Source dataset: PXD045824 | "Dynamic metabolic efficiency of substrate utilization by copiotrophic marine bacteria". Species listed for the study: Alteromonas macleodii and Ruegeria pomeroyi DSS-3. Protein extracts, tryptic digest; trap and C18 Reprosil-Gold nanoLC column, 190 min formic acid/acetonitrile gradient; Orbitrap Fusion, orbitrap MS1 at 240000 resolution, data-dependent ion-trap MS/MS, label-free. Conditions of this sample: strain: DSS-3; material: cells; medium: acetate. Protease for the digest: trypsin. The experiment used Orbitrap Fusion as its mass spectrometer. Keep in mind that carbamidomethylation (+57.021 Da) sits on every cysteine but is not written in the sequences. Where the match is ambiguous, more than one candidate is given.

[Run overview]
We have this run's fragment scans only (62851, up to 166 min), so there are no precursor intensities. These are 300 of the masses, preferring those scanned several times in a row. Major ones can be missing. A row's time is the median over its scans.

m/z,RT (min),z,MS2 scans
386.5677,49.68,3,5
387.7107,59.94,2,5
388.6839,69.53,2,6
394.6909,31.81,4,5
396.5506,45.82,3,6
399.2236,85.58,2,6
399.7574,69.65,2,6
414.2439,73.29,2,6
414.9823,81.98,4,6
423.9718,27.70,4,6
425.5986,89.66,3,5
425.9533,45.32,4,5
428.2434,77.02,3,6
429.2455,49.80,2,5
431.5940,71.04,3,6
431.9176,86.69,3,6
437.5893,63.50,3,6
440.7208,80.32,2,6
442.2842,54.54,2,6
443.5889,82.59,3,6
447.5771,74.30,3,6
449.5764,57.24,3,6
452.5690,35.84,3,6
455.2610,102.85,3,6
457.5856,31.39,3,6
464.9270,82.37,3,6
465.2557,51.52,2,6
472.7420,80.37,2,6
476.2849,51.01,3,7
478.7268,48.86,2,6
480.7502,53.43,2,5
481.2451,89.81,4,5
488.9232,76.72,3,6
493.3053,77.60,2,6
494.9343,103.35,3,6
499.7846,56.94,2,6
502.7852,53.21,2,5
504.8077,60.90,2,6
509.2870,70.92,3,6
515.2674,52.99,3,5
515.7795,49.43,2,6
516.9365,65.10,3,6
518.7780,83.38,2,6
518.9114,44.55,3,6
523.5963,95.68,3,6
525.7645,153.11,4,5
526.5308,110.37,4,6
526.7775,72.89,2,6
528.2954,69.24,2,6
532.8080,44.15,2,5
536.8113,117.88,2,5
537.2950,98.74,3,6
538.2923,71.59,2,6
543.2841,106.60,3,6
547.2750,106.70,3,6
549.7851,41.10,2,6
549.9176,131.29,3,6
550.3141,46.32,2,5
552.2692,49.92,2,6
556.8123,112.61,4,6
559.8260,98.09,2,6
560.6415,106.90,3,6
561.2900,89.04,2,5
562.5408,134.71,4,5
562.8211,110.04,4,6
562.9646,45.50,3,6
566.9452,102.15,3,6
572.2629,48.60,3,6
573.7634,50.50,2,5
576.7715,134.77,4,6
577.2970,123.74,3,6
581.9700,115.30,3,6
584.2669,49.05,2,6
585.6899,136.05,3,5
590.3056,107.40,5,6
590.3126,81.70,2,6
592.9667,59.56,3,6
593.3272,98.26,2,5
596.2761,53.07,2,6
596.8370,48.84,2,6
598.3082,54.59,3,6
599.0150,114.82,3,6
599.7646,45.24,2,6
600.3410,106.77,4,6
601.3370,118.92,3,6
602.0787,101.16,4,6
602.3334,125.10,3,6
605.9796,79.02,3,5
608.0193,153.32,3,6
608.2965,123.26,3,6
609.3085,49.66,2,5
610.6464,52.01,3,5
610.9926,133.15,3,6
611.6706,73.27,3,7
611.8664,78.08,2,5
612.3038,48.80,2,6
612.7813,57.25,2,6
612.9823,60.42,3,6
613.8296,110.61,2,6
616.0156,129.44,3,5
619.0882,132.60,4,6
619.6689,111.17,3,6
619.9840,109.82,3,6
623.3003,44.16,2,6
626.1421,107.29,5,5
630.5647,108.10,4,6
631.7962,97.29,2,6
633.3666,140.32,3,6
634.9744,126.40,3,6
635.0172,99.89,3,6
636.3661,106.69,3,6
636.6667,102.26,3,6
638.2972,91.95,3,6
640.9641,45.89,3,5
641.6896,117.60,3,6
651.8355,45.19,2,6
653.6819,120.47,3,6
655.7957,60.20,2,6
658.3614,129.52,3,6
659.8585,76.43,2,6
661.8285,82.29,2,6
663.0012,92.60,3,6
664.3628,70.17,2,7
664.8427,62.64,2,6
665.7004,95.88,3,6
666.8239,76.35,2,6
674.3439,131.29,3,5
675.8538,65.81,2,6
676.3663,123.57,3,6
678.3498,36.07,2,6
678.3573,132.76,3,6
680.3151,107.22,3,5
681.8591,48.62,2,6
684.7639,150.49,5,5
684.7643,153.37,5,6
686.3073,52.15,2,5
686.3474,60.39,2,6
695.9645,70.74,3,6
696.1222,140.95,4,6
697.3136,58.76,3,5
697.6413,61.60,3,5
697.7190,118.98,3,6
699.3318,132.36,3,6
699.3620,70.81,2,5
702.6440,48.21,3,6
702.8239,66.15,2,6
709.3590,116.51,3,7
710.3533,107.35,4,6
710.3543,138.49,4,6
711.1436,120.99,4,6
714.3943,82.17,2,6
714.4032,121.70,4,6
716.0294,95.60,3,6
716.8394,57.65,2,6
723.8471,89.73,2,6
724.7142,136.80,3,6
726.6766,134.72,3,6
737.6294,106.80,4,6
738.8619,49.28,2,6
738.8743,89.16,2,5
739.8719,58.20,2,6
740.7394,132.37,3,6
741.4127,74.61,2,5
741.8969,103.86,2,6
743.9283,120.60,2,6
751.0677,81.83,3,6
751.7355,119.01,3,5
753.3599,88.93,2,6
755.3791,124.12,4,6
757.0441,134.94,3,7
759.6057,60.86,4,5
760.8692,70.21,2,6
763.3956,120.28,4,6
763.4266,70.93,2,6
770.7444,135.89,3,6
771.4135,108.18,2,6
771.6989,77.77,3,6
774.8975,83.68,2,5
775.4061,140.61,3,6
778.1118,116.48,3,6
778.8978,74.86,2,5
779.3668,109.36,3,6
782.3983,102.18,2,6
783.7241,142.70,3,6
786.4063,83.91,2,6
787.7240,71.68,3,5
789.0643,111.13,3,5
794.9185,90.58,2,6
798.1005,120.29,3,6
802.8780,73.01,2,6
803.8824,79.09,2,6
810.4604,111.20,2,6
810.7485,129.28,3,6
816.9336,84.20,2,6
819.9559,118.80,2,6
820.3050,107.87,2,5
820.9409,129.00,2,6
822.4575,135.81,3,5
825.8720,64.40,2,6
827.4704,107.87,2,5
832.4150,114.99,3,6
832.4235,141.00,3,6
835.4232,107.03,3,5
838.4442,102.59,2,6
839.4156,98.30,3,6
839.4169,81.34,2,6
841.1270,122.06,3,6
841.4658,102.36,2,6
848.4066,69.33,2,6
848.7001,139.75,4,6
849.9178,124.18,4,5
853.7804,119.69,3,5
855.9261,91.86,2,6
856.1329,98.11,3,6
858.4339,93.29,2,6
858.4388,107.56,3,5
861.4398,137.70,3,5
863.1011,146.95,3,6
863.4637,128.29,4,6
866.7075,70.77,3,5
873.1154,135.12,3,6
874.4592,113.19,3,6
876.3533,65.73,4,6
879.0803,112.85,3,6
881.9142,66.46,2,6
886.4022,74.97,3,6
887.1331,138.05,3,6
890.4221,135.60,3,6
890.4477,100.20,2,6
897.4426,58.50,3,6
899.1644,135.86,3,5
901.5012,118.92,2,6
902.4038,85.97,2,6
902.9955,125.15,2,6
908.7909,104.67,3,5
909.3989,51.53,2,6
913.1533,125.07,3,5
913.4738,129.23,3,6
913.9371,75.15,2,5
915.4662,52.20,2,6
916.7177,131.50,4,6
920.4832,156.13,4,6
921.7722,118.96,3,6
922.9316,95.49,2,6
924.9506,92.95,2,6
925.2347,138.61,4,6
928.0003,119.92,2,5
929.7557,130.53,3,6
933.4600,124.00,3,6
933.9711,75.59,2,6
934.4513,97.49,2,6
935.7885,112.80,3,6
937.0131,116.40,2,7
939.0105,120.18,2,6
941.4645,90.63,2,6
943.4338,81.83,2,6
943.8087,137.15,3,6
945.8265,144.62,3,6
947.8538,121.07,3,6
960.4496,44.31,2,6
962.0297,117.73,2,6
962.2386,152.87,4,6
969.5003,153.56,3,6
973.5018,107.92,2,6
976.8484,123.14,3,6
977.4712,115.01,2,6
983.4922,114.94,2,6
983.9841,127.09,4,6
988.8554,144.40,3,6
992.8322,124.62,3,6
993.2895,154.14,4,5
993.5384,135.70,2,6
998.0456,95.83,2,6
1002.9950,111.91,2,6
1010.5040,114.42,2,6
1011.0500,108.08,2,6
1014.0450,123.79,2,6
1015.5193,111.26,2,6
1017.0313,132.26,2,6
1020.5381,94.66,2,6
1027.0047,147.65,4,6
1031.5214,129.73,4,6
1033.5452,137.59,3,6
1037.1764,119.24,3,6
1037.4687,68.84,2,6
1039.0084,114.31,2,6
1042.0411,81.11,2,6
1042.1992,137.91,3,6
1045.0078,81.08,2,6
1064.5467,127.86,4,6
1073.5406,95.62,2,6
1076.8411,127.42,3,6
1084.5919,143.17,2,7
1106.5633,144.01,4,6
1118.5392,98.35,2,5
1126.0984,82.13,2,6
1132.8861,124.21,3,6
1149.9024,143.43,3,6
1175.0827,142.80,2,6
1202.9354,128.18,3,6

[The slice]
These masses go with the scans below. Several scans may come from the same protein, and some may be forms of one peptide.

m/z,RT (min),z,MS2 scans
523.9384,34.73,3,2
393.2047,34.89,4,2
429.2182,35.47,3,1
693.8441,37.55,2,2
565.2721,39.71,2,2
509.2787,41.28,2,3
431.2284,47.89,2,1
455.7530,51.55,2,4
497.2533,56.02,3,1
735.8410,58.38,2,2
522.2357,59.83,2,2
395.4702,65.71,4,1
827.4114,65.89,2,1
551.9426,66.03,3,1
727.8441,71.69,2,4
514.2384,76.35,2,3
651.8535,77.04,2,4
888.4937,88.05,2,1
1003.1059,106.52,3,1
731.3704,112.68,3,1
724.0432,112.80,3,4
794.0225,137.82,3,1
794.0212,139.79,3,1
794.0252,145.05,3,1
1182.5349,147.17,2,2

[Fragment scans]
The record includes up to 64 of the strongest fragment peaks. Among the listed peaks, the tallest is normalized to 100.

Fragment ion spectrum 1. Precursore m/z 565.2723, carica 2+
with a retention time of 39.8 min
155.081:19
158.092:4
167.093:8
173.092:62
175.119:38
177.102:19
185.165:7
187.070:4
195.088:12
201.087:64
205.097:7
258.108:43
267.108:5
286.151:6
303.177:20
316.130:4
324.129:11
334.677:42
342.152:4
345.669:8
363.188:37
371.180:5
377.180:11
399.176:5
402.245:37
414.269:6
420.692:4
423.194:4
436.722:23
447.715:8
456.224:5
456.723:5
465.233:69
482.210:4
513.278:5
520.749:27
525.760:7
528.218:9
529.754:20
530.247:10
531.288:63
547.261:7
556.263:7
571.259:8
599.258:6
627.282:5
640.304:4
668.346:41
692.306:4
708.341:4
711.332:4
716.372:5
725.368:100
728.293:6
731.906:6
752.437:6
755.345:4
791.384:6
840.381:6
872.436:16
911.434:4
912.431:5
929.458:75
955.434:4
Peak annotations: 175.12: y1 +R; 303.18: y2 +Q; 402.25: y3 +V; 531.29: y4 +E; 668.35: y5 +H; 334.68: y5++; 725.37: y6 +G; 363.19: y6++; 872.44: y7 +F; 436.72: y7++; 929.46: y8 +G; 465.23: y8++; 529.75: y9++ +E; 201.09: b2 +AE; 258.11: b3 +G; 599.26: b6 +FGH; 728.29: b7 +E; 955.43: b9 +VQ; 158.09: y1-NH3; 286.15: y2-NH3; 513.28: y4-H2O; 708.34: y6-NH3; 912.43: y8-NH3; 456.22: y8-H2O++; 456.72: y8-NH3++; 520.75: y9-H2O++; 173.09: a2; 571.26: a6; 556.26: precursor-H2O++; 167.09: internal GH-CO; 177.10: internal GF-CO; 187.07: internal EG; 195.09: internal GH; 205.10: internal GF; 267.11: internal HE; 324.13: internal GHE; 399.18: internal GFGH
Plausible peptides:
1. AEGFGHEVQR (confident, 99%)

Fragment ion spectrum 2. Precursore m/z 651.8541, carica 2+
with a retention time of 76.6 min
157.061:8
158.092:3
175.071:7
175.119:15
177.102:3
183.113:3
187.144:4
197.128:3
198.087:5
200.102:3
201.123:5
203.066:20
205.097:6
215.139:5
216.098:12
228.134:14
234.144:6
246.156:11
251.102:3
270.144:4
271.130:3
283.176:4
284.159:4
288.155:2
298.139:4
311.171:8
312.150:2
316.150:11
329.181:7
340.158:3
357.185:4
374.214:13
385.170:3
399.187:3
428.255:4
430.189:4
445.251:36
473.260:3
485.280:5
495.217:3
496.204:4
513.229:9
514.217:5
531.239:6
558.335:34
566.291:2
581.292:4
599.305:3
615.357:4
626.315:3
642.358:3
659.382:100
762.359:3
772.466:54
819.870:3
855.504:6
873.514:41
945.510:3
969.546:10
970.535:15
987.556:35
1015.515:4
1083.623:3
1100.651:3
Peak annotations: 175.12: y1 +R; 246.16: y2 +A; 374.21: y3 +Q; 445.25: y4 +A; 558.34: y5 +L; 659.38: y6 +T; 772.47: y7 +L; 873.51: y8 +T; 987.56: y9 +N; 203.07: b2 +SD; 316.15: b3 +L; 430.19: b4 +N; 531.24: b5 +T; 158.09: y1-NH3; 357.19: y3-NH3; 642.36: y6-NH3; 855.50: y8-H2O; 428.26: y8-H2O++; 969.55: y9-H2O; 970.54: y9-NH3; 485.28: y9-H2O++; 1083.62: y10-NH3; 298.14: b3-H2O; 513.23: b5-H2O; 514.22: b5-NH3; 626.32: b6-H2O; 175.07: a2; 288.16: a3; 187.14: internal TL-CO; 197.13: internal TL-H2O; 198.09: internal NT-H2O; 200.10: internal AQ; 215.14: internal TL; 216.10: internal NT; 228.13: internal LN; 311.17: internal LNT-H2O; 329.18: internal LNT
Plausible peptides:
1. SDLNTLTLAQAR (confident, 99%)

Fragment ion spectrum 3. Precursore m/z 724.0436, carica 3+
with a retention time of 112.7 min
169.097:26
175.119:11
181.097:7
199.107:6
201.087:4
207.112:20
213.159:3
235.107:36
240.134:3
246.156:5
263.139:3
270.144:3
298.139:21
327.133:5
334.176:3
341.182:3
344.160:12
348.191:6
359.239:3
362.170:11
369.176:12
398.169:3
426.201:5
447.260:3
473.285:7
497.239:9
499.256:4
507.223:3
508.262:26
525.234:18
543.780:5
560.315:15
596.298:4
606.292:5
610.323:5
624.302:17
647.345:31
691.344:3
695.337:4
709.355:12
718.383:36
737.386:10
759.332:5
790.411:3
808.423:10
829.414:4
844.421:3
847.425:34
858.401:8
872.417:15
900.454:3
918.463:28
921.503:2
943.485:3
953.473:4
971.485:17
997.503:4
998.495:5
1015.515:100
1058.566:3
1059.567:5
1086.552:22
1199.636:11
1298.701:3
Peak annotations: 175.12: y1 +R; 246.16: y2 +A; 359.24: y3 +L; 473.29: y4 +N; 560.32: y5 +S; 647.35: y6 +S; 718.38: y7 +A; 847.43: y8 +E; 918.46: y9 +A; 1015.52: y10 +P; 508.26: y10++; 1086.55: y11 +A; 543.78: y11++; 1199.64: y12 +I; 1298.70: y13 +V; 235.11: b2 +YA; 348.19: b3 +L; 709.36: b6 +PTY; 872.42: b7 +Y; 971.49: b8 +V; 829.41: y8-H2O; 900.45: y9-H2O; 997.50: y10-H2O; 998.50: y10-NH3; 499.26: y10-H2O++; 691.34: b6-H2O; 953.47: b8-H2O; 207.11: a2; 844.42: a7; 943.49: a8; 169.10: internal AP; 181.10: internal PT-H2O; 199.11: internal PT; 201.09: internal AE; 213.16: internal VI; 240.13: internal APA; 263.14: internal YV; 298.14: internal PAE; 327.13: internal YY; 344.16: internal PTY-H2O; 362.17: internal PTY; 369.18: internal APAE; 426.20: internal YYV; 447.26: internal YVIA; 525.23: internal PTYY; 624.30: internal PTYYV; 737.39: internal PTYYVI
Plausible peptides:
1. YALPTYYVIAPAEASSNLAR (confident, 99%)

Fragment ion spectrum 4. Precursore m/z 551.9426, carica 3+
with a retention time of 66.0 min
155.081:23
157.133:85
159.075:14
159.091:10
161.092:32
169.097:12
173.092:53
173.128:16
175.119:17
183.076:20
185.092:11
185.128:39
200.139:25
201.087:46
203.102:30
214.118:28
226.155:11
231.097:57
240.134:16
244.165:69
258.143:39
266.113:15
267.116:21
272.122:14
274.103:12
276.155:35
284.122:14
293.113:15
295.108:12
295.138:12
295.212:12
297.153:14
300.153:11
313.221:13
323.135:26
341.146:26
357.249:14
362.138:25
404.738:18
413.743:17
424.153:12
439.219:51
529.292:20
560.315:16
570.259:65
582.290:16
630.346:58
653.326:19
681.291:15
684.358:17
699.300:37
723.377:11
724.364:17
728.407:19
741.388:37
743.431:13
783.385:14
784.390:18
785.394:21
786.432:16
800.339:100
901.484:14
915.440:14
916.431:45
Peak annotations: 276.16: y2 +EK; 439.22: y3 +Y; 570.26: y4 +M; 699.30: y5 +E; 200.14: b2 +AK; 313.22: b3 +L; 741.39: b8; 258.14: y2-H2O; 681.29: y5-H2O; 341.15: y5-H2O++; 783.39: y14-NH3++; 295.21: b3-H2O; 723.38: b8-H2O; 724.36: b8-NH3; 362.14: internal TEM; 424.15: internal EMY
Plausible peptides:
1. AKLAQGDGITEMYEK (confident, 99%)

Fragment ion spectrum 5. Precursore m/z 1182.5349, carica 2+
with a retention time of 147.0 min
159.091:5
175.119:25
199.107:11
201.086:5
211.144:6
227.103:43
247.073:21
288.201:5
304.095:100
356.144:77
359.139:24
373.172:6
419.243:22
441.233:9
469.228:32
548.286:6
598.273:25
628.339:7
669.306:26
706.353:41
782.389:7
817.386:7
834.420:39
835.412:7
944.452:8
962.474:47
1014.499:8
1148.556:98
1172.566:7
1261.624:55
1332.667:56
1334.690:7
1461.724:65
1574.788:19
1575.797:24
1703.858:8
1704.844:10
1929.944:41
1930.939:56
Peak annotations: 175.12: y1 +R; 288.20: y2 +L; 419.24: y3 +M; 548.29: y4 +E; 706.35: y6 +GT; 834.42: y7 +Q; 962.47: y8 +Q; 1148.56: y9 +W; 1261.62: y10 +L; 1332.67: y11 +A; 1461.72: y12 +E; 1574.79: y13 +I; 1703.86: y14 +E; 1929.94: y16 +PE; 247.07: b2 +MD; 304.10: b3 +G; 817.39: y7-NH3; 944.45: y8-H2O; 199.11: internal PE-CO; 201.09: internal EA; 227.10: internal PE; 356.14: internal PEE; 469.23: internal PEEI; 598.27: internal PEEIE; 669.31: internal PEEIEA; 159.09: Imm-W; 1575.80: y13 iso1; 1930.94: y16 iso1
Plausible peptides:
1. MDGMPEEIEALWQQGTEMLR (confident, 99%)

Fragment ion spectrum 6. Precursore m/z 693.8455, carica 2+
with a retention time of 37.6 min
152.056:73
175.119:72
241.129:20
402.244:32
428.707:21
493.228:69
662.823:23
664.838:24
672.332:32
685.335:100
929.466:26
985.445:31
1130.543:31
Against scan 1, the neutral mass is about 257.15 Da heavier. The peaks in common include that scan's y1, y3 and y8. Shifted by that mass: that scan's b7 to 985.45 (b9 here).
Peak annotations: 175.12: y1 +R; 402.24: y3 +VQ; 929.47: y8; 428.71: b8++; 985.45: b9 +E; 493.23: b9++; 241.13: b2-NH3; 685.34: precursor-NH3++
Plausible peptides:
1. TRAEGFGHEVQR (fairly confident, 90%)

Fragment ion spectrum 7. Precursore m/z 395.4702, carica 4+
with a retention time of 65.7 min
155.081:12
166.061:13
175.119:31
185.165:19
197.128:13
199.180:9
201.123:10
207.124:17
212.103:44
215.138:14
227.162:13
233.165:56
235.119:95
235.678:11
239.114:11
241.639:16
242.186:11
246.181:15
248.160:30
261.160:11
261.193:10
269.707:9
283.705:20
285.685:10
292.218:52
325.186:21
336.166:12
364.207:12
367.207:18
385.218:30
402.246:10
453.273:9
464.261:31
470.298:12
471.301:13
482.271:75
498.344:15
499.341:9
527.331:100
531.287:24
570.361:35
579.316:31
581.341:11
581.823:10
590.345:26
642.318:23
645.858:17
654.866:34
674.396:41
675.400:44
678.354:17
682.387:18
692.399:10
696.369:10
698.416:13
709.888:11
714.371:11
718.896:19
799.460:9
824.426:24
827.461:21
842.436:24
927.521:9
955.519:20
Peak annotations: 248.16: y2 +TK; 385.22: y3 +H; 482.27: y4 +P; 241.64: y4++; 682.39: y6 +SL; 590.35: y10++; 654.87: y11++ +E; 718.90: y13++ +GA; 367.21: y3-H2O; 464.26: y4-H2O; 581.34: y10-H2O++; 645.86: y11-H2O++; 709.89: y13-H2O++; 336.17: internal PHT
Plausible peptides:
1. AAGAEIRDISLPHTK (confident, 99%)

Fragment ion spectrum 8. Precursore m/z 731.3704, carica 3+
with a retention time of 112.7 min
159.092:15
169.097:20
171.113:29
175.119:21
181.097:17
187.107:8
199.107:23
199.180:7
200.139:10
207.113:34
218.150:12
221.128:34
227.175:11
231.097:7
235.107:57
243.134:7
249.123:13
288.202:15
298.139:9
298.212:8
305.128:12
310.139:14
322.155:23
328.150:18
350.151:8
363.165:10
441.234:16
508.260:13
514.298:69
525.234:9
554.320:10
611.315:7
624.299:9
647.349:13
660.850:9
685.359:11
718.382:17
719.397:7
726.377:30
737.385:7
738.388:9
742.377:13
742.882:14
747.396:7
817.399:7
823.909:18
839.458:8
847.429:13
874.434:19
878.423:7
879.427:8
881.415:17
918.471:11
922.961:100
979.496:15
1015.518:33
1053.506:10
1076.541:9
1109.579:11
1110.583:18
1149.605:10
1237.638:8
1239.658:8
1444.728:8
Peak annotations: none
Plausible peptides: unknown

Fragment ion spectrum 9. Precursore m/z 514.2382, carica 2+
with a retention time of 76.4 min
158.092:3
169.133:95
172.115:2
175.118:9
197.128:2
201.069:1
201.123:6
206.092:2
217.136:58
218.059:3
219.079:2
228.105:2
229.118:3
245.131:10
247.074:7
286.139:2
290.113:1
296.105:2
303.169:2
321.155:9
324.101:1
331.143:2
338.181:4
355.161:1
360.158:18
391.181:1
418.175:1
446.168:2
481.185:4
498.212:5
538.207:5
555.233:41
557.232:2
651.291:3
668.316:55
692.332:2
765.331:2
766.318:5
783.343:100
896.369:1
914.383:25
Peak annotations: 175.12: y1 +R; 338.18: y2 +Y; 498.21: y3 +C; 555.23: y4 +G; 668.32: y5 +L; 783.34: y6 +D; 914.38: y7 +M; 245.13: b2 +LM; 360.16: b3 +D; 158.09: y1-NH3; 321.16: y2-NH3; 481.19: y3-NH3; 538.21: y4-NH3; 651.29: y5-NH3; 765.33: y6-H2O; 766.32: y6-NH3; 896.37: y7-H2O; 217.14: a2; 201.12: internal DL-CO; 218.06: internal GC; 219.08: internal MD-CO; 229.12: internal DL; 247.07: internal MD; 286.14: internal DLG; 296.11: internal CY-CO; 324.10: internal CY; 331.14: internal LGC; 446.17: internal DLGC
Plausible peptides:
1. LMDLGCYR (confident, 99%)

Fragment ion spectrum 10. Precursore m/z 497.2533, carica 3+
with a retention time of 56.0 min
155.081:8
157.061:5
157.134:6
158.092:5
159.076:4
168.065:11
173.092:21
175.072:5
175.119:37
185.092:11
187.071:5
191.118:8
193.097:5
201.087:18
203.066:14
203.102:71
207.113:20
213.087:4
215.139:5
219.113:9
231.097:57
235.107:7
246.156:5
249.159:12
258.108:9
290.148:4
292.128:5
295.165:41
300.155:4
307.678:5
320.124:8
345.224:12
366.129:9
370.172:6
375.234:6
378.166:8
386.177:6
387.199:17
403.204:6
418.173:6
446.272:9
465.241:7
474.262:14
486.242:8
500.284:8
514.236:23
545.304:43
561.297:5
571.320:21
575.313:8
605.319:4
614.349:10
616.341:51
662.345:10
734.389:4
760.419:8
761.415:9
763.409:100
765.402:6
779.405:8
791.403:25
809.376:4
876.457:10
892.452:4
Peak annotations: 175.12: y1 +R; 375.23: y3 +TV; 446.27: y4 +A; 575.31: y5 +E; 779.41: y7 +GF; 876.46: y8 +P; 386.18: b3 +DRN; 514.24: b4 +Q; 158.09: y1-NH3; 486.24: a4
Plausible peptides:
1. DRNQPPGFEATVR with an M+3 precursor (fairly confident, 90%)

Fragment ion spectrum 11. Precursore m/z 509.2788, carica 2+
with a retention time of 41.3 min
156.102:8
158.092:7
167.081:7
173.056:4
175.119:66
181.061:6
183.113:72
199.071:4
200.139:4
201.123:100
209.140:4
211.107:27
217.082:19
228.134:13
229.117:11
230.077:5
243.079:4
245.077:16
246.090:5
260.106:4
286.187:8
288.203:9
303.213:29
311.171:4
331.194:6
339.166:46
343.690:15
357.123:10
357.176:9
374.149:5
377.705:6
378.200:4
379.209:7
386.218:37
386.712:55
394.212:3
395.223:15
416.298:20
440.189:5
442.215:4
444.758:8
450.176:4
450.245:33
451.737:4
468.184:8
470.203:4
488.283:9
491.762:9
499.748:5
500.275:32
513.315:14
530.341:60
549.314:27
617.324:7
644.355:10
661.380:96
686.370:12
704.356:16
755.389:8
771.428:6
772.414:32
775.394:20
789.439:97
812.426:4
Peak annotations: 175.12: y1 +R; 303.21: y2 +K; 416.30: y3 +I; 530.34: y4 +N; 661.38: y5 +M; 331.19: y5++; 789.44: y6 +Q; 395.22: y6++; 444.76: y7++ +V; 229.12: b2 +EV; 357.18: b3 +Q; 158.09: y1-NH3; 286.19: y2-NH3; 513.32: y4-NH3; 644.36: y5-NH3; 772.41: y6-NH3; 386.71: y6-NH3++; 211.11: b2-H2O; 339.17: b3-H2O; 470.20: b4-H2O; 201.12: a2; 500.28: precursor-H2O++; 200.14: internal VQ-CO; 228.13: internal VQ; 246.09: internal MN; 260.11: internal QM; 374.15: internal QMN
Plausible peptides:
1. EVQMNIKR (confident, 99%)

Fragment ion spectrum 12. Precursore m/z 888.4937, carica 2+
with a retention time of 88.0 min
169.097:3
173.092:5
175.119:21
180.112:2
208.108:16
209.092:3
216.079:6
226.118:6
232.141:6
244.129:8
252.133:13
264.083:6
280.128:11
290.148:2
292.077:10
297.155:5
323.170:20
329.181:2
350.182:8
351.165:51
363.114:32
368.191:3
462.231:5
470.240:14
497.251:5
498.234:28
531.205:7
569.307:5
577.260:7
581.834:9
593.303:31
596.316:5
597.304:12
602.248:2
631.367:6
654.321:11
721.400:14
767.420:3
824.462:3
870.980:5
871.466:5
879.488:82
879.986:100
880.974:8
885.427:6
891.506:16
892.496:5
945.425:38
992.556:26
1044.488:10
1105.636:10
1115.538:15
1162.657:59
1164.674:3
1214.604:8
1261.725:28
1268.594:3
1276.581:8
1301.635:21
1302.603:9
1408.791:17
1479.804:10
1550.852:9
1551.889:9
Peak annotations: 175.12: y1 +R; 232.14: y2 +G; 593.30: y5 +PTY; 721.40: y6 +K; 891.51: y8 +GI; 992.56: y9 +T; 1105.64: y10 +I; 1162.66: y11 +G; 581.83: y11++; 1261.73: y12 +V; 631.37: y12++; 1408.79: y13 +F; 1550.85: y15 +AA; 824.46: y16++ +P; 226.12: b2 +QP; 297.16: b3 +A; 368.19: b4 +A; 208.11: b2-H2O; 209.09: b2-NH3; 280.13: b3-NH3; 350.18: b4-H2O; 351.17: b4-NH3; 497.25: b5-H2O; 498.23: b5-NH3; 596.32: b6-H2O; 597.30: b6-NH3; 654.32: b7-NH3; 879.49: precursor-H2O++; 879.99: precursor-NH3++; 169.10: internal PA; 329.18: internal GITG
Plausible peptides:
1. QPAAFVGITGIKPTYGR (confident, 99%)
Probable second peptide in the scan: CMAISVAVPVGDDTADR (2+), giving 290.15: y2; 292.08: b2; 363.11: b3; 462.23: y4; 577.26: y5; 945.43: y9; 1044.49: y10; 1115.54: y11; 1214.60: y12; 1301.64: y13

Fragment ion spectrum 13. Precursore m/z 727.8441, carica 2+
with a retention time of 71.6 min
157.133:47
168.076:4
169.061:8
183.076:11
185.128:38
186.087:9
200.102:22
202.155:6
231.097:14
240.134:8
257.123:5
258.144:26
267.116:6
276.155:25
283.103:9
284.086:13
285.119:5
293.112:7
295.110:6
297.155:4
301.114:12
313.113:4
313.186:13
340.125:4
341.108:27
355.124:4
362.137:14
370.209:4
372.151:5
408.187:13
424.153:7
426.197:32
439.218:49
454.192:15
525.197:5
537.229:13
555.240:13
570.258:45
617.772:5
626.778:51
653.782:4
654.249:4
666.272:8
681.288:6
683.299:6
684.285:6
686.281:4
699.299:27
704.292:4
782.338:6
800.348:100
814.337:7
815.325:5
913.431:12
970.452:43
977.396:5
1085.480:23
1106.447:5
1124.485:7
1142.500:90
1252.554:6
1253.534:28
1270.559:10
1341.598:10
Relative to scan 4, the neutral mass is about 199.13 Da lighter. Recurring here: scan 4's y2, y3, y4 and y5.
Peak annotations: 276.16: y2 +EK; 439.22: y3 +Y; 570.26: y4 +M; 699.30: y5 +E; 800.35: y6 +T; 913.43: y7 +I; 970.45: y8 +G; 1085.48: y9 +D; 1142.50: y10 +G; 1270.56: y11 +Q; 1341.60: y12 +A; 185.13: b2 +LA; 313.19: b3 +Q; 370.21: b4 +G; 258.14: y2-H2O; 681.29: y5-H2O; 782.34: y6-H2O; 1124.49: y10-H2O; 1252.55: y11-H2O; 1253.53: y11-NH3; 626.78: y11-H2O++; 157.13: a2; 186.09: internal QG; 200.10: internal AQ; 231.10: internal TE; 257.12: internal AQG; 267.12: internal MY-CO; 293.11: internal YE; 295.11: internal MY; 301.11: internal QGD; 362.14: internal TEM; 372.15: internal AQGD; 424.15: internal EMY; 525.20: internal TEMY
Plausible peptides:
1. LAQGDGITEMYEK (confident, 99%)

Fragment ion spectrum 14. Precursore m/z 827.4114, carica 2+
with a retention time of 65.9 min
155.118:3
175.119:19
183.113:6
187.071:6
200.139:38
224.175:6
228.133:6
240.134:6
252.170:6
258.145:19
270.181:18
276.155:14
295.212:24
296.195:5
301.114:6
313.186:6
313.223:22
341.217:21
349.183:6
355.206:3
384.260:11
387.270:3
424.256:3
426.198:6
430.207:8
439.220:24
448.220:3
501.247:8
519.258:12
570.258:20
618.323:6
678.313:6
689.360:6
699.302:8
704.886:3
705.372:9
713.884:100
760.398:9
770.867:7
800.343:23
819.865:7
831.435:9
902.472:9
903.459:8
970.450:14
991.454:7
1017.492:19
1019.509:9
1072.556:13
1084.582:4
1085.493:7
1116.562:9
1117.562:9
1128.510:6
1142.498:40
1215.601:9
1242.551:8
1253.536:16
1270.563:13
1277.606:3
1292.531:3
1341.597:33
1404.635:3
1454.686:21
Same neutral mass as scan 4, in a different charge state and at about the same time. Shared peaks include that scan's b2, b3, y2, y3, y4 and y5.
Peak annotations: 276.16: y2 +EK; 439.22: y3 +Y; 570.26: y4 +M; 699.30: y5 +E; 800.34: y6 +T; 970.45: y8 +GI; 1085.49: y9 +D; 1142.50: y10 +G; 1270.56: y11 +Q; 1341.60: y12 +A; 1454.69: y13 +L; 200.14: b2 +AK; 313.22: b3 +L; 384.26: b4 +A; 1215.60: b12; 258.15: y2-H2O; 448.22: y7-H2O++; 1253.54: y11-NH3; 183.11: b2-NH3; 295.21: b3-H2O; 296.20: b3-NH3; 301.11: internal QGD; 313.19: internal LAQ
Plausible peptides:
1. AKLAQGDGITEMYEK (confident, 99%)
Probable second peptide in the scan: ADSTCVDAAAATAAAER (2+), giving 175.12: y1; 187.07: b2; 618.32: y6; 689.36: y7; 760.40: y8; 831.44: y9; 902.47: y10; 1017.49: y11; 1116.56: y12

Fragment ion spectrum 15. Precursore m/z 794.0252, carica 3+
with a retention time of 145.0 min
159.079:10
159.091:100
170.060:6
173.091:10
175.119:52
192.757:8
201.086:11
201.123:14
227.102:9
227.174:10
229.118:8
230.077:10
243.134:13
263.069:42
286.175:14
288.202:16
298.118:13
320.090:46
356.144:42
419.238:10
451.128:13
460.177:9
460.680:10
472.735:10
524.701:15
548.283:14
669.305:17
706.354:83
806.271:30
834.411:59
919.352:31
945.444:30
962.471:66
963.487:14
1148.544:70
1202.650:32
Relative to scan 5, this peptide measures about 16.00 Da heavier. Recurring here: that scan's y1, y2, y3, y4, y6, y7, y8 and y9. Shifted by that mass: that scan's b2 to 263.07, b3 to 320.09.
Peak annotations: 175.12: y1 +R; 288.20: y2 +L; 419.24: y3 +M; 548.28: y4 +E; 706.35: y6 +GT; 834.41: y7 +Q; 962.47: y8 +Q; 1148.54: y9 +W; 263.07: b2 +M(ox)D; 320.09: b3 +G; 451.13: b4 +M; 806.27: b7 +PEE; 919.35: b8 +I; 945.44: y8-NH3; 472.74: y8-H2O++; 173.09: internal EA-CO; 201.09: internal EA; 227.10: internal PE; 243.13: internal EI; 356.14: internal PEE; 669.31: internal PEEIEA; 159.09: Imm-W
Plausible peptides:
1. M(ox)DGMPEEIEALWQQGTEMLR (confident, 99%)

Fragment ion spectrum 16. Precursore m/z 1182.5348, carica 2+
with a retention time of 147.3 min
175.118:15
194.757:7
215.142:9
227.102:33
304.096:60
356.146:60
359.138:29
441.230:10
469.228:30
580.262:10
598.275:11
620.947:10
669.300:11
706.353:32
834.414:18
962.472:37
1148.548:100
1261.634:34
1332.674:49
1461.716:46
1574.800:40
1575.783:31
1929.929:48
Same precursor as scan 5 and at about the same time. The peaks in common include scan 5's y7, y8, y9, y10, y11, y12, y13 and y16.
Peak annotations: 175.12: y1 +R; 706.35: y6; 834.41: y7 +Q; 962.47: y8 +Q; 1148.55: y9 +W; 1261.63: y10 +L; 1332.67: y11 +A; 1461.72: y12 +E; 1574.80: y13 +I; 1929.93: y16 +PEE; 304.10: b3 +MDG; 227.10: internal PE; 356.15: internal PEE; 469.23: internal PEEI; 598.28: internal PEEIE
Plausible peptides:
1. MDGMPEEIEALWQQGTEMLR (confident, 99%)

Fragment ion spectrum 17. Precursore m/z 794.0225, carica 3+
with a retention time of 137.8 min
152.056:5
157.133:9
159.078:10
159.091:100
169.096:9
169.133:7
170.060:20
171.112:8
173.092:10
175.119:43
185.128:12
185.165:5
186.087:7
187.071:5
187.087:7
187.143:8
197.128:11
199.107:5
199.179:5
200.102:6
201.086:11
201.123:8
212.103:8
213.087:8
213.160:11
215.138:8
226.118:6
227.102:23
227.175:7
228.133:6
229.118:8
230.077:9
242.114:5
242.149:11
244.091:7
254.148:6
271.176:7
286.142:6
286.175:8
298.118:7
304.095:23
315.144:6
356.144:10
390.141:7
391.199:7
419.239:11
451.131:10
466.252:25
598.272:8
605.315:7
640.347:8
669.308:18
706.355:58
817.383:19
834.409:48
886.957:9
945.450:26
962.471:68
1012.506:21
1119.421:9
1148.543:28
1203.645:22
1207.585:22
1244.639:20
The same precursor as scan 15, but 7 min earlier. A modification may sit on another residue here, which would move the fragments between the two sites. Recurring here: that scan's b4, y1, y3, y6, y7, y8 and y9.
Peak annotations: 175.12: y1 +R; 419.24: y3 +ML; 706.36: y6 +GTE; 834.41: y7 +Q; 962.47: y8 +Q; 1148.54: y9 +W; 304.10: b3 +MDG; 451.13: b4 +M(ox); 1119.42: b10; 271.18: y2-NH3; 817.38: y7-NH3; 945.45: y8-NH3; 157.13: internal AL-CO; 159.08: internal GT; 173.09: internal EA-CO; 185.13: internal AL; 186.09: internal QG; 199.11: internal PE-CO; 201.09: internal EA; 227.10: internal PE; 315.14: internal WQ; 356.14: internal PEE; 598.27: internal PEEIE; 669.31: internal PEEIEA; 159.09: Imm-W
Plausible peptides:
1. MDGM(ox)PEEIEALWQQGTEMLR (fairly confident, 85%)
2. anything else (doubtful, 15%)

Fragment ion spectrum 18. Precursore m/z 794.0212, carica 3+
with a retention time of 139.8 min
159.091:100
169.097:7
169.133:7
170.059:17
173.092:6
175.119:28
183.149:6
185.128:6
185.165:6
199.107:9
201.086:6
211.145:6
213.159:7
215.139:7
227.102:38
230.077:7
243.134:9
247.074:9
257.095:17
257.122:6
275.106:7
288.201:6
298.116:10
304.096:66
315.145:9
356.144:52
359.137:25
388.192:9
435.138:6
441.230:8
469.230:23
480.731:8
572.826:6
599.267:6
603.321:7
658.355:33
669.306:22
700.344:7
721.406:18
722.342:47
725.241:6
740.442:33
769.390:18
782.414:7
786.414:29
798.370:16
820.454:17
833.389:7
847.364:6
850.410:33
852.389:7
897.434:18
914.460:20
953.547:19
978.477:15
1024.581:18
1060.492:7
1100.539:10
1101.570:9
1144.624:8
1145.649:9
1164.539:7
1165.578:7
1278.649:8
Against scan 5, the neutral mass is about 15.99 Da heavier. Recurring here: that scan's b2, b3, y1 and y2. Moved by the same mass: that scan's y6 to 722.34, y7 to 850.41, y8 to 978.48, y9 to 1164.54.
Peak annotations: 175.12: y1 +R; 288.20: y2 +L; 722.34: y6; 850.41: y7 +Q; 978.48: y8 +Q; 1164.54: y9 +W; 247.07: b2 +MD; 304.10: b3 +G; 435.14: b4 +M; 658.36: y6-CH4SO; 786.41: y7-CH4SO; 833.39: y7-NH3; 480.73: y8-H2O++; 1100.54: y9-CH4SO; 356.14: internal PEE; 469.23: internal PEEI; 669.31: internal PEEIEA; 159.09: Imm-W
Plausible peptides:
1. MDGMPEEIEALWQQGTEM(ox)LR (fairly confident, 90%)

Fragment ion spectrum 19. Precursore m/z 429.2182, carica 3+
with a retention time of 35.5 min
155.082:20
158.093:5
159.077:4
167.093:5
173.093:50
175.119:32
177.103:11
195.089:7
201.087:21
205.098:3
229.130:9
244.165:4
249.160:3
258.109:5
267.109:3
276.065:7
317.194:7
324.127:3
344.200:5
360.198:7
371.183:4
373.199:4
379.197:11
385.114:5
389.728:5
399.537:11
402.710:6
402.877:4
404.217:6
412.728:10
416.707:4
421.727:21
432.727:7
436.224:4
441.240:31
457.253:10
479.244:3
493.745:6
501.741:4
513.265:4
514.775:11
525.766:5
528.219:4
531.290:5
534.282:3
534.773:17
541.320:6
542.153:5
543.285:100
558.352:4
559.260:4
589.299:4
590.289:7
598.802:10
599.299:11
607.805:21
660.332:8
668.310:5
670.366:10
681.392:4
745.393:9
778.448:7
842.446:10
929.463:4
Relative to scan 1, this peptide measures about 156.10 Da heavier. Recurring here: that scan's b2, b3 and y1. Shifted by that mass, divided by the ion's charge: that scan's y3 to 558.35 (y4 here), y5++ to 412.73 (y6++ here), y6++ to 441.24 (y7++ here), y7++ to 514.78 (y8++ here), y8++ to 543.29 (y9++ here).
Peak annotations: 175.12: y1 +R; 558.35: y4 +VQR; 344.20: y5++ +E; 412.73: y6++ +H; 441.24: y7++ +G; 514.78: y8++ +F; 543.29: y9++ +G; 607.81: y10++ +E; 201.09: b2 +AE; 258.11: b3 +G; 158.09: y1-NH3; 541.32: y4-NH3; 670.37: y5-NH3; 404.22: y6-NH3++; 432.73: y7-NH3++; 534.28: y9-H2O++; 534.77: y9-NH3++; 598.80: y10-H2O++; 599.30: y10-NH3++; 173.09: a2; 167.09: internal GH-CO; 177.10: internal GF-CO; 195.09: internal GH; 205.10: internal GF; 267.11: internal HE
Plausible peptides:
1. AEGFGHEVQRR (confident, 99%)

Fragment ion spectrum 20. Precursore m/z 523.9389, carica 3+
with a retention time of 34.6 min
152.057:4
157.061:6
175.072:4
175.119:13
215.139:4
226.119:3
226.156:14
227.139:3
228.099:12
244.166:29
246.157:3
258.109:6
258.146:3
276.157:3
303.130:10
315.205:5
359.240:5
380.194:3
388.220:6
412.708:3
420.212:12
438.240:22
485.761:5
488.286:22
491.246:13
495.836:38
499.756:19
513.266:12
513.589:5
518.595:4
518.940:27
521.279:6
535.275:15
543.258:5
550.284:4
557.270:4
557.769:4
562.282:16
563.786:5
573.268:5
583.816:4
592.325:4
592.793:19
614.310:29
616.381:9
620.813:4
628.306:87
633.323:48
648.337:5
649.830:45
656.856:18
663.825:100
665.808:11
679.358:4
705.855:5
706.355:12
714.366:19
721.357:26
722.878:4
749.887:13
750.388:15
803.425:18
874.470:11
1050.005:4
Peak annotations: 244.17: y2 +PK; 315.21: y3 +A; 592.33: y10++; 656.86: y11++ +E; 438.24: y11+++; 714.37: y12++ +D; 749.89: y13++ +A; 258.11: b3 +AAD; 543.26: b5 +ER; 563.79: b10++; 628.31: b11++ +E; 663.83: b12++ +A; 226.16: y2-H2O; 227.14: y2-NH3; 583.82: y10-NH3++; 648.34: y11-NH3++; 705.86: y12-NH3++; 750.39: y13++ iso1
Plausible peptides:
1. AADERLQGREEAPK (confident, 99%)
Probable second peptide in the scan: SSAGIAAAGSEK (2+), giving 175.07: b2; 276.16: y2; 303.13: b4; 420.21: y4; 491.25: y5; 562.28: y6; 633.32: y7; 803.43: y9; 874.47: y10

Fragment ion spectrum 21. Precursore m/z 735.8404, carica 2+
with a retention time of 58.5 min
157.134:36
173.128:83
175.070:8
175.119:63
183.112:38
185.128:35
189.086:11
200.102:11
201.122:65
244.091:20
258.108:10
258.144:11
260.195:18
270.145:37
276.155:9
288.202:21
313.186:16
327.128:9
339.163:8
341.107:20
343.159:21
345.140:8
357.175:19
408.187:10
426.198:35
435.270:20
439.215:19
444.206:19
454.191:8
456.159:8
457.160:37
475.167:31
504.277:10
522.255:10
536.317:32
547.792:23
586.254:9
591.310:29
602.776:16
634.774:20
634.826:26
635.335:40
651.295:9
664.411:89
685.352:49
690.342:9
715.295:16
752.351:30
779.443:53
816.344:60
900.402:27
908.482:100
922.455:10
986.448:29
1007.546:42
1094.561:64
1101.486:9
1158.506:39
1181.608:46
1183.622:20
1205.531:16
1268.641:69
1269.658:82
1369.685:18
Compared with scan 13, the neutral mass is about 15.99 Da heavier. The peaks in common include that scan's b2, b3, y2 and y3. Moved by the same mass: scan 13's y4 to 586.25, y5 to 715.30, y6 to 816.34, y8 to 986.45, y9 to 1101.49.
Peak annotations: 276.16: y2 +EK; 439.22: y3 +Y; 586.25: y4 +M(ox); 715.30: y5 +E; 816.34: y6 +T; 986.45: y8 +GI; 1101.49: y9 +D; 1158.51: y10 +G; 185.13: b2 +LA; 313.19: b3 +Q; 258.14: y2-H2O; 522.26: y4-CH4SO; 651.30: y5-CH4SO; 922.46: y8-CH4SO; 634.77: y11-H2O++; 157.13: a2
Plausible peptides:
1. LAQGDGITEM(ox)YEK (confident, 99%)
Probable second peptide in the scan: VTSSSVEDKTFIR (2+), giving 175.12: y1; 201.12: b2; 288.20: y2; 435.27: y3; 536.32: y4; 664.41: y5; 779.44: y6; 908.48: y7; 1007.55: y8; 1181.61: y10; 1268.64: y11; 1369.69: y12

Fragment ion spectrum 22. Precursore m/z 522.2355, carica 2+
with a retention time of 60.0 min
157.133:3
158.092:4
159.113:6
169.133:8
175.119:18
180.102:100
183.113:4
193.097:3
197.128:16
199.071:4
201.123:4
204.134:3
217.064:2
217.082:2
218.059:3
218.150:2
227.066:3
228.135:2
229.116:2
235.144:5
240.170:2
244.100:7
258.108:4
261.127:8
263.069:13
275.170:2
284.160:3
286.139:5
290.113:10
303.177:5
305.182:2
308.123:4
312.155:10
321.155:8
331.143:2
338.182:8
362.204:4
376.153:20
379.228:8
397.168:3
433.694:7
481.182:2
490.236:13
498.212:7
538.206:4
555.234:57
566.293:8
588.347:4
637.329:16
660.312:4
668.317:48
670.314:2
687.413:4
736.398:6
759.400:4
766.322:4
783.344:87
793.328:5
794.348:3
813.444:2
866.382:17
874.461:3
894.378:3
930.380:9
Compared with scan 9, this peptide measures about 15.99 Da heavier. Shared peaks include scan 9's y1, y2, y3, y4, y5 and y6. Shifted by that mass: that scan's b2 to 261.13, b3 to 376.15, y7 to 930.38.
Peak annotations: 175.12: y1 +R; 338.18: y2 +Y; 498.21: y3 +C; 555.23: y4 +G; 668.32: y5 +L; 783.34: y6 +D; 930.38: y7 +M(ox); 261.13: b2 +LM(ox); 376.15: b3 +D; 158.09: y1-NH3; 321.16: y2-NH3; 481.18: y3-NH3; 538.21: y4-NH3; 766.32: y6-NH3; 866.38: y7-CH4SO; 197.13: b2-CH4SO; 312.16: b3-CH4SO; 490.24: precursor-CH4SO++; 201.12: internal DL-CO; 218.06: internal GC; 229.12: internal DL; 263.07: internal M(ox)D; 286.14: internal DLG; 331.14: internal LGC
Plausible peptides:
1. LM(ox)DLGCYR (confident, 99%)
Probable second peptide in the scan: GSYVAGFGSAK (2+), giving 218.15: y2; 305.18: y3; 308.12: b3; 362.20: y4; 566.29: y6; 637.33: y7; 736.40: y8

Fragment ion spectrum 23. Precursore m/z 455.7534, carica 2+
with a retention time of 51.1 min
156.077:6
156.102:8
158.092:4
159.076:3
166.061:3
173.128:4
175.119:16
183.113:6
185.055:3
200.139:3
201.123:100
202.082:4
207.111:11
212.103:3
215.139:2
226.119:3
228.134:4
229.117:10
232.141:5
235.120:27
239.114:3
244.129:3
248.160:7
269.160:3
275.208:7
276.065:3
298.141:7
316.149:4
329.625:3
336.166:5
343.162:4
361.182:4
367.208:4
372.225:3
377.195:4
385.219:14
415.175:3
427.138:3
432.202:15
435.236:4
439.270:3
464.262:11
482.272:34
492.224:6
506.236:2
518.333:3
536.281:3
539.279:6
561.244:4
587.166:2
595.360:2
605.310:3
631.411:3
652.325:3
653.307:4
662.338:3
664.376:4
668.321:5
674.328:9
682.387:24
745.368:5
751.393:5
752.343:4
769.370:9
Relative to scan 7, the neutral mass is about 668.36 Da lighter. Shared peaks include that scan's y2, y3, y4 and y6.
Peak annotations: 248.16: y2 +TK; 385.22: y3 +H; 482.27: y4 +P; 595.36: y5 +L; 682.39: y6 +S; 229.12: b2 +DI; 316.15: b3 +S; 367.21: y3-H2O; 464.26: y4-H2O; 664.38: y6-H2O; 298.14: b3-H2O; 201.12: a2; 235.12: internal PH; 239.11: internal HT; 336.17: internal PHT; 435.24: internal SLPH
Plausible peptides:
1. DISLPHTK (confident, 99%)

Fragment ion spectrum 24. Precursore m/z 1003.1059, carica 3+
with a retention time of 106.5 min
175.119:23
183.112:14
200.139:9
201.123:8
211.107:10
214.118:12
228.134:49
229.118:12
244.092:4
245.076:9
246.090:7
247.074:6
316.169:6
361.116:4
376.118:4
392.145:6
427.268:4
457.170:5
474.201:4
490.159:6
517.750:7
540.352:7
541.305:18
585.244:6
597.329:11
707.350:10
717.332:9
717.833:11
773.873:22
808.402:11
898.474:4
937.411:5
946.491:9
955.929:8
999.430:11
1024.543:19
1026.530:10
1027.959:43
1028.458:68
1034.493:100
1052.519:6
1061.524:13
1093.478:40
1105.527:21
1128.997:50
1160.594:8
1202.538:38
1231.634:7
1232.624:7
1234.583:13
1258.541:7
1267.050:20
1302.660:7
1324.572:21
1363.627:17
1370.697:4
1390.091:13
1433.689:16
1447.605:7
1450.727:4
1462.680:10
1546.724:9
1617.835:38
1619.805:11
Peak annotations: 175.12: y1 +R; 1232.62: y10; 955.93: y16++; 1027.96: y18++ +GS; 1093.48: y19++ +M; 1129.00: y20++ +A; 1202.54: y21++ +F; 1267.05: y22++ +E; 1324.57: y23++ +D; 1390.09: y24++ +M; 228.13: b2 +LN; 474.20: b4 +MD; 597.33: y4-NH3; 1258.54: y22-NH3++; 211.11: b2-NH3; 457.17: b4-NH3; 200.14: a2; 214.12: internal VN; 244.09: internal NE; 245.08: internal DE; 246.09: internal NM; 247.07: internal MD; 361.12: internal NMD; 376.12: internal MDE; 392.15: internal DEF; 490.16: internal NMDE; 1028.46: y18++ iso1
Plausible peptides:
1. LNMDEFAMGSSNETSCYGNAVNPWRR with an M+1 precursor (fairly confident, 90%)

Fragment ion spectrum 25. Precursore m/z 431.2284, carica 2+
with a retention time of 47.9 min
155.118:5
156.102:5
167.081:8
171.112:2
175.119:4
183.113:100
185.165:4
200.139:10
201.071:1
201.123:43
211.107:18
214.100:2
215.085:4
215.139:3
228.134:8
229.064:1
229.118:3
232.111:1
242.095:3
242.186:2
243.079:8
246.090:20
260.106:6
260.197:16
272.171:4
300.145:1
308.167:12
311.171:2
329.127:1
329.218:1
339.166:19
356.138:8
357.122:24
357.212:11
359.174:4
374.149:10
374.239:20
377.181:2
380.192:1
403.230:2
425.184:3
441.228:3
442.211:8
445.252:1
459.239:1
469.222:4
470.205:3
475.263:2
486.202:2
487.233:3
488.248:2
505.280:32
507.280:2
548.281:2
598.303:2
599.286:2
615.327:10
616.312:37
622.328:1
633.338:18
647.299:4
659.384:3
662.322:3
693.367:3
Compared with scan 11, the neutral mass is about 156.10 Da lighter. Recurring here: that scan's b2. Moved by the same mass: scan 11's y3 to 260.20 (y2 here), y4 to 374.24 (y3 here), y5 to 505.28 (y4 here), y6 to 633.34 (y5 here).
Peak annotations: 260.20: y2 +IK; 374.24: y3 +N; 505.28: y4 +M; 633.34: y5 +Q; 229.12: b2 +EV; 242.19: y2-H2O; 357.21: y3-NH3; 488.25: y4-NH3; 616.31: y5-NH3; 211.11: b2-H2O; 339.17: b3-H2O; 470.21: b4-H2O; 201.12: a2; 200.14: internal VQ-CO; 228.13: internal VQ; 232.11: internal QM-CO; 246.09: internal MN; 260.11: internal QM; 359.17: internal VQM; 374.15: internal QMN; 487.23: internal QMNI
Plausible peptides:
1. EVQMNIK (confident, 98%)

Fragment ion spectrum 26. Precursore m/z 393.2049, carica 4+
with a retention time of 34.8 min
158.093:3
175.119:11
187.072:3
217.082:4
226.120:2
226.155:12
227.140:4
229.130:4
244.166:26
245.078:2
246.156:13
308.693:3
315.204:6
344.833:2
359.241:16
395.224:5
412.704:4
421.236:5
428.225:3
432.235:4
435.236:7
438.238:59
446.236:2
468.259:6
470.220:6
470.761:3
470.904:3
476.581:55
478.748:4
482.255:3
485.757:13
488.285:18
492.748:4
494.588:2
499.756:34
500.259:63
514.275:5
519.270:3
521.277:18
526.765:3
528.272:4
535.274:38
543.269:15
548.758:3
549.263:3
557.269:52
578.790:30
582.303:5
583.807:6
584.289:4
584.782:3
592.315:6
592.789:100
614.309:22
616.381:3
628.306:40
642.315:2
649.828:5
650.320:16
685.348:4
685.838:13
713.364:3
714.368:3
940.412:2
Same neutral mass as scan 20, at another charge and at about the same time. The peaks in common include scan 20's b11++, y2, y3, y11+++ and y12++.
Peak annotations: 244.17: y2 +PK; 315.20: y3 +A; 395.22: y10+++; 438.24: y11+++ +E; 714.37: y12++ +D; 476.58: y12+++; 500.26: y13+++ +A; 628.31: b11++; 226.16: y2-H2O; 227.14: y2-NH3; 412.70: b8-NH3++
Plausible peptides:
1. AADERLQGREEAPK (confident, 99%)

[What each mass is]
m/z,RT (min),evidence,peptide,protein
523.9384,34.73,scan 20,AADERLQGREEAPK,gatA
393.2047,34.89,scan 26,AADERLQGREEAPK,gatA
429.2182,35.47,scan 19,AEGFGHEVQRR,gatA
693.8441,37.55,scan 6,TRAEGFGHEVQR,gatA
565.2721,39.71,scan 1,AEGFGHEVQR,gatA
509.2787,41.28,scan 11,EVQMNIKR,rpsM
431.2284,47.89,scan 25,EVQMNIK,rpsM
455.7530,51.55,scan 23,DISLPHTK,gatA
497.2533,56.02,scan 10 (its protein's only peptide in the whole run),DRNQPPGFEATVR with an M+3 precursor,"Oligopeptide ABC transporter, permease protein (Q5LU46) (rests on one peptide)"
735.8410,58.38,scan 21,LAQGDGITEM(ox)YEK,gatA
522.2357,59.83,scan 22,LM(ox)DLGCYR,rpsM
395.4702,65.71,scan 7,AAGAEIRDISLPHTK,gatA
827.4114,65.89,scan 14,AKLAQGDGITEMYEK,gatA
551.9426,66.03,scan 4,AKLAQGDGITEMYEK,gatA
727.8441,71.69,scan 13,LAQGDGITEMYEK,gatA
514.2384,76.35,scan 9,LMDLGCYR,rpsM
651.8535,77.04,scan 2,SDLNTLTLAQAR,gatA
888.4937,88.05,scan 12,QPAAFVGITGIKPTYGR,gatA
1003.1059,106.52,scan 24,LNMDEFAMGSSNETSCYGNAVNPWRR with an M+1 precursor,gatA
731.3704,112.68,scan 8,unassigned,-
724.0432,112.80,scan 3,YALPTYYVIAPAEASSNLAR,gatA
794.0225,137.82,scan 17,MDGM(ox)PEEIEALWQQGTEMLR,gatA
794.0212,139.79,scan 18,MDGMPEEIEALWQQGTEM(ox)LR,gatA
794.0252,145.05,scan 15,M(ox)DGMPEEIEALWQQGTEMLR,gatA
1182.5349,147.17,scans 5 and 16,MDGMPEEIEALWQQGTEMLR,gatA

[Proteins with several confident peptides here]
- Scans 1, 2, 3, 4, 5, 6, 7, 12, 13, 14, 15, 16, 17, 18, 19, 20, 21, 23, 24 and 26: 13 peptides of Glutamyl-tRNA(Gln) amidotransferase subunit A (gatA, Q5LP80). These scans cover residues 2-13, 57-70, 122-147, 186-202, 274-328 and 338-365 of its 496 residues.
- Scans 9, 11, 22 and 25: 3 peptides of Small ribosomal subunit protein uS13 (rpsM, Q5LW34). These scans cover residues 73-88 of its 122 residues.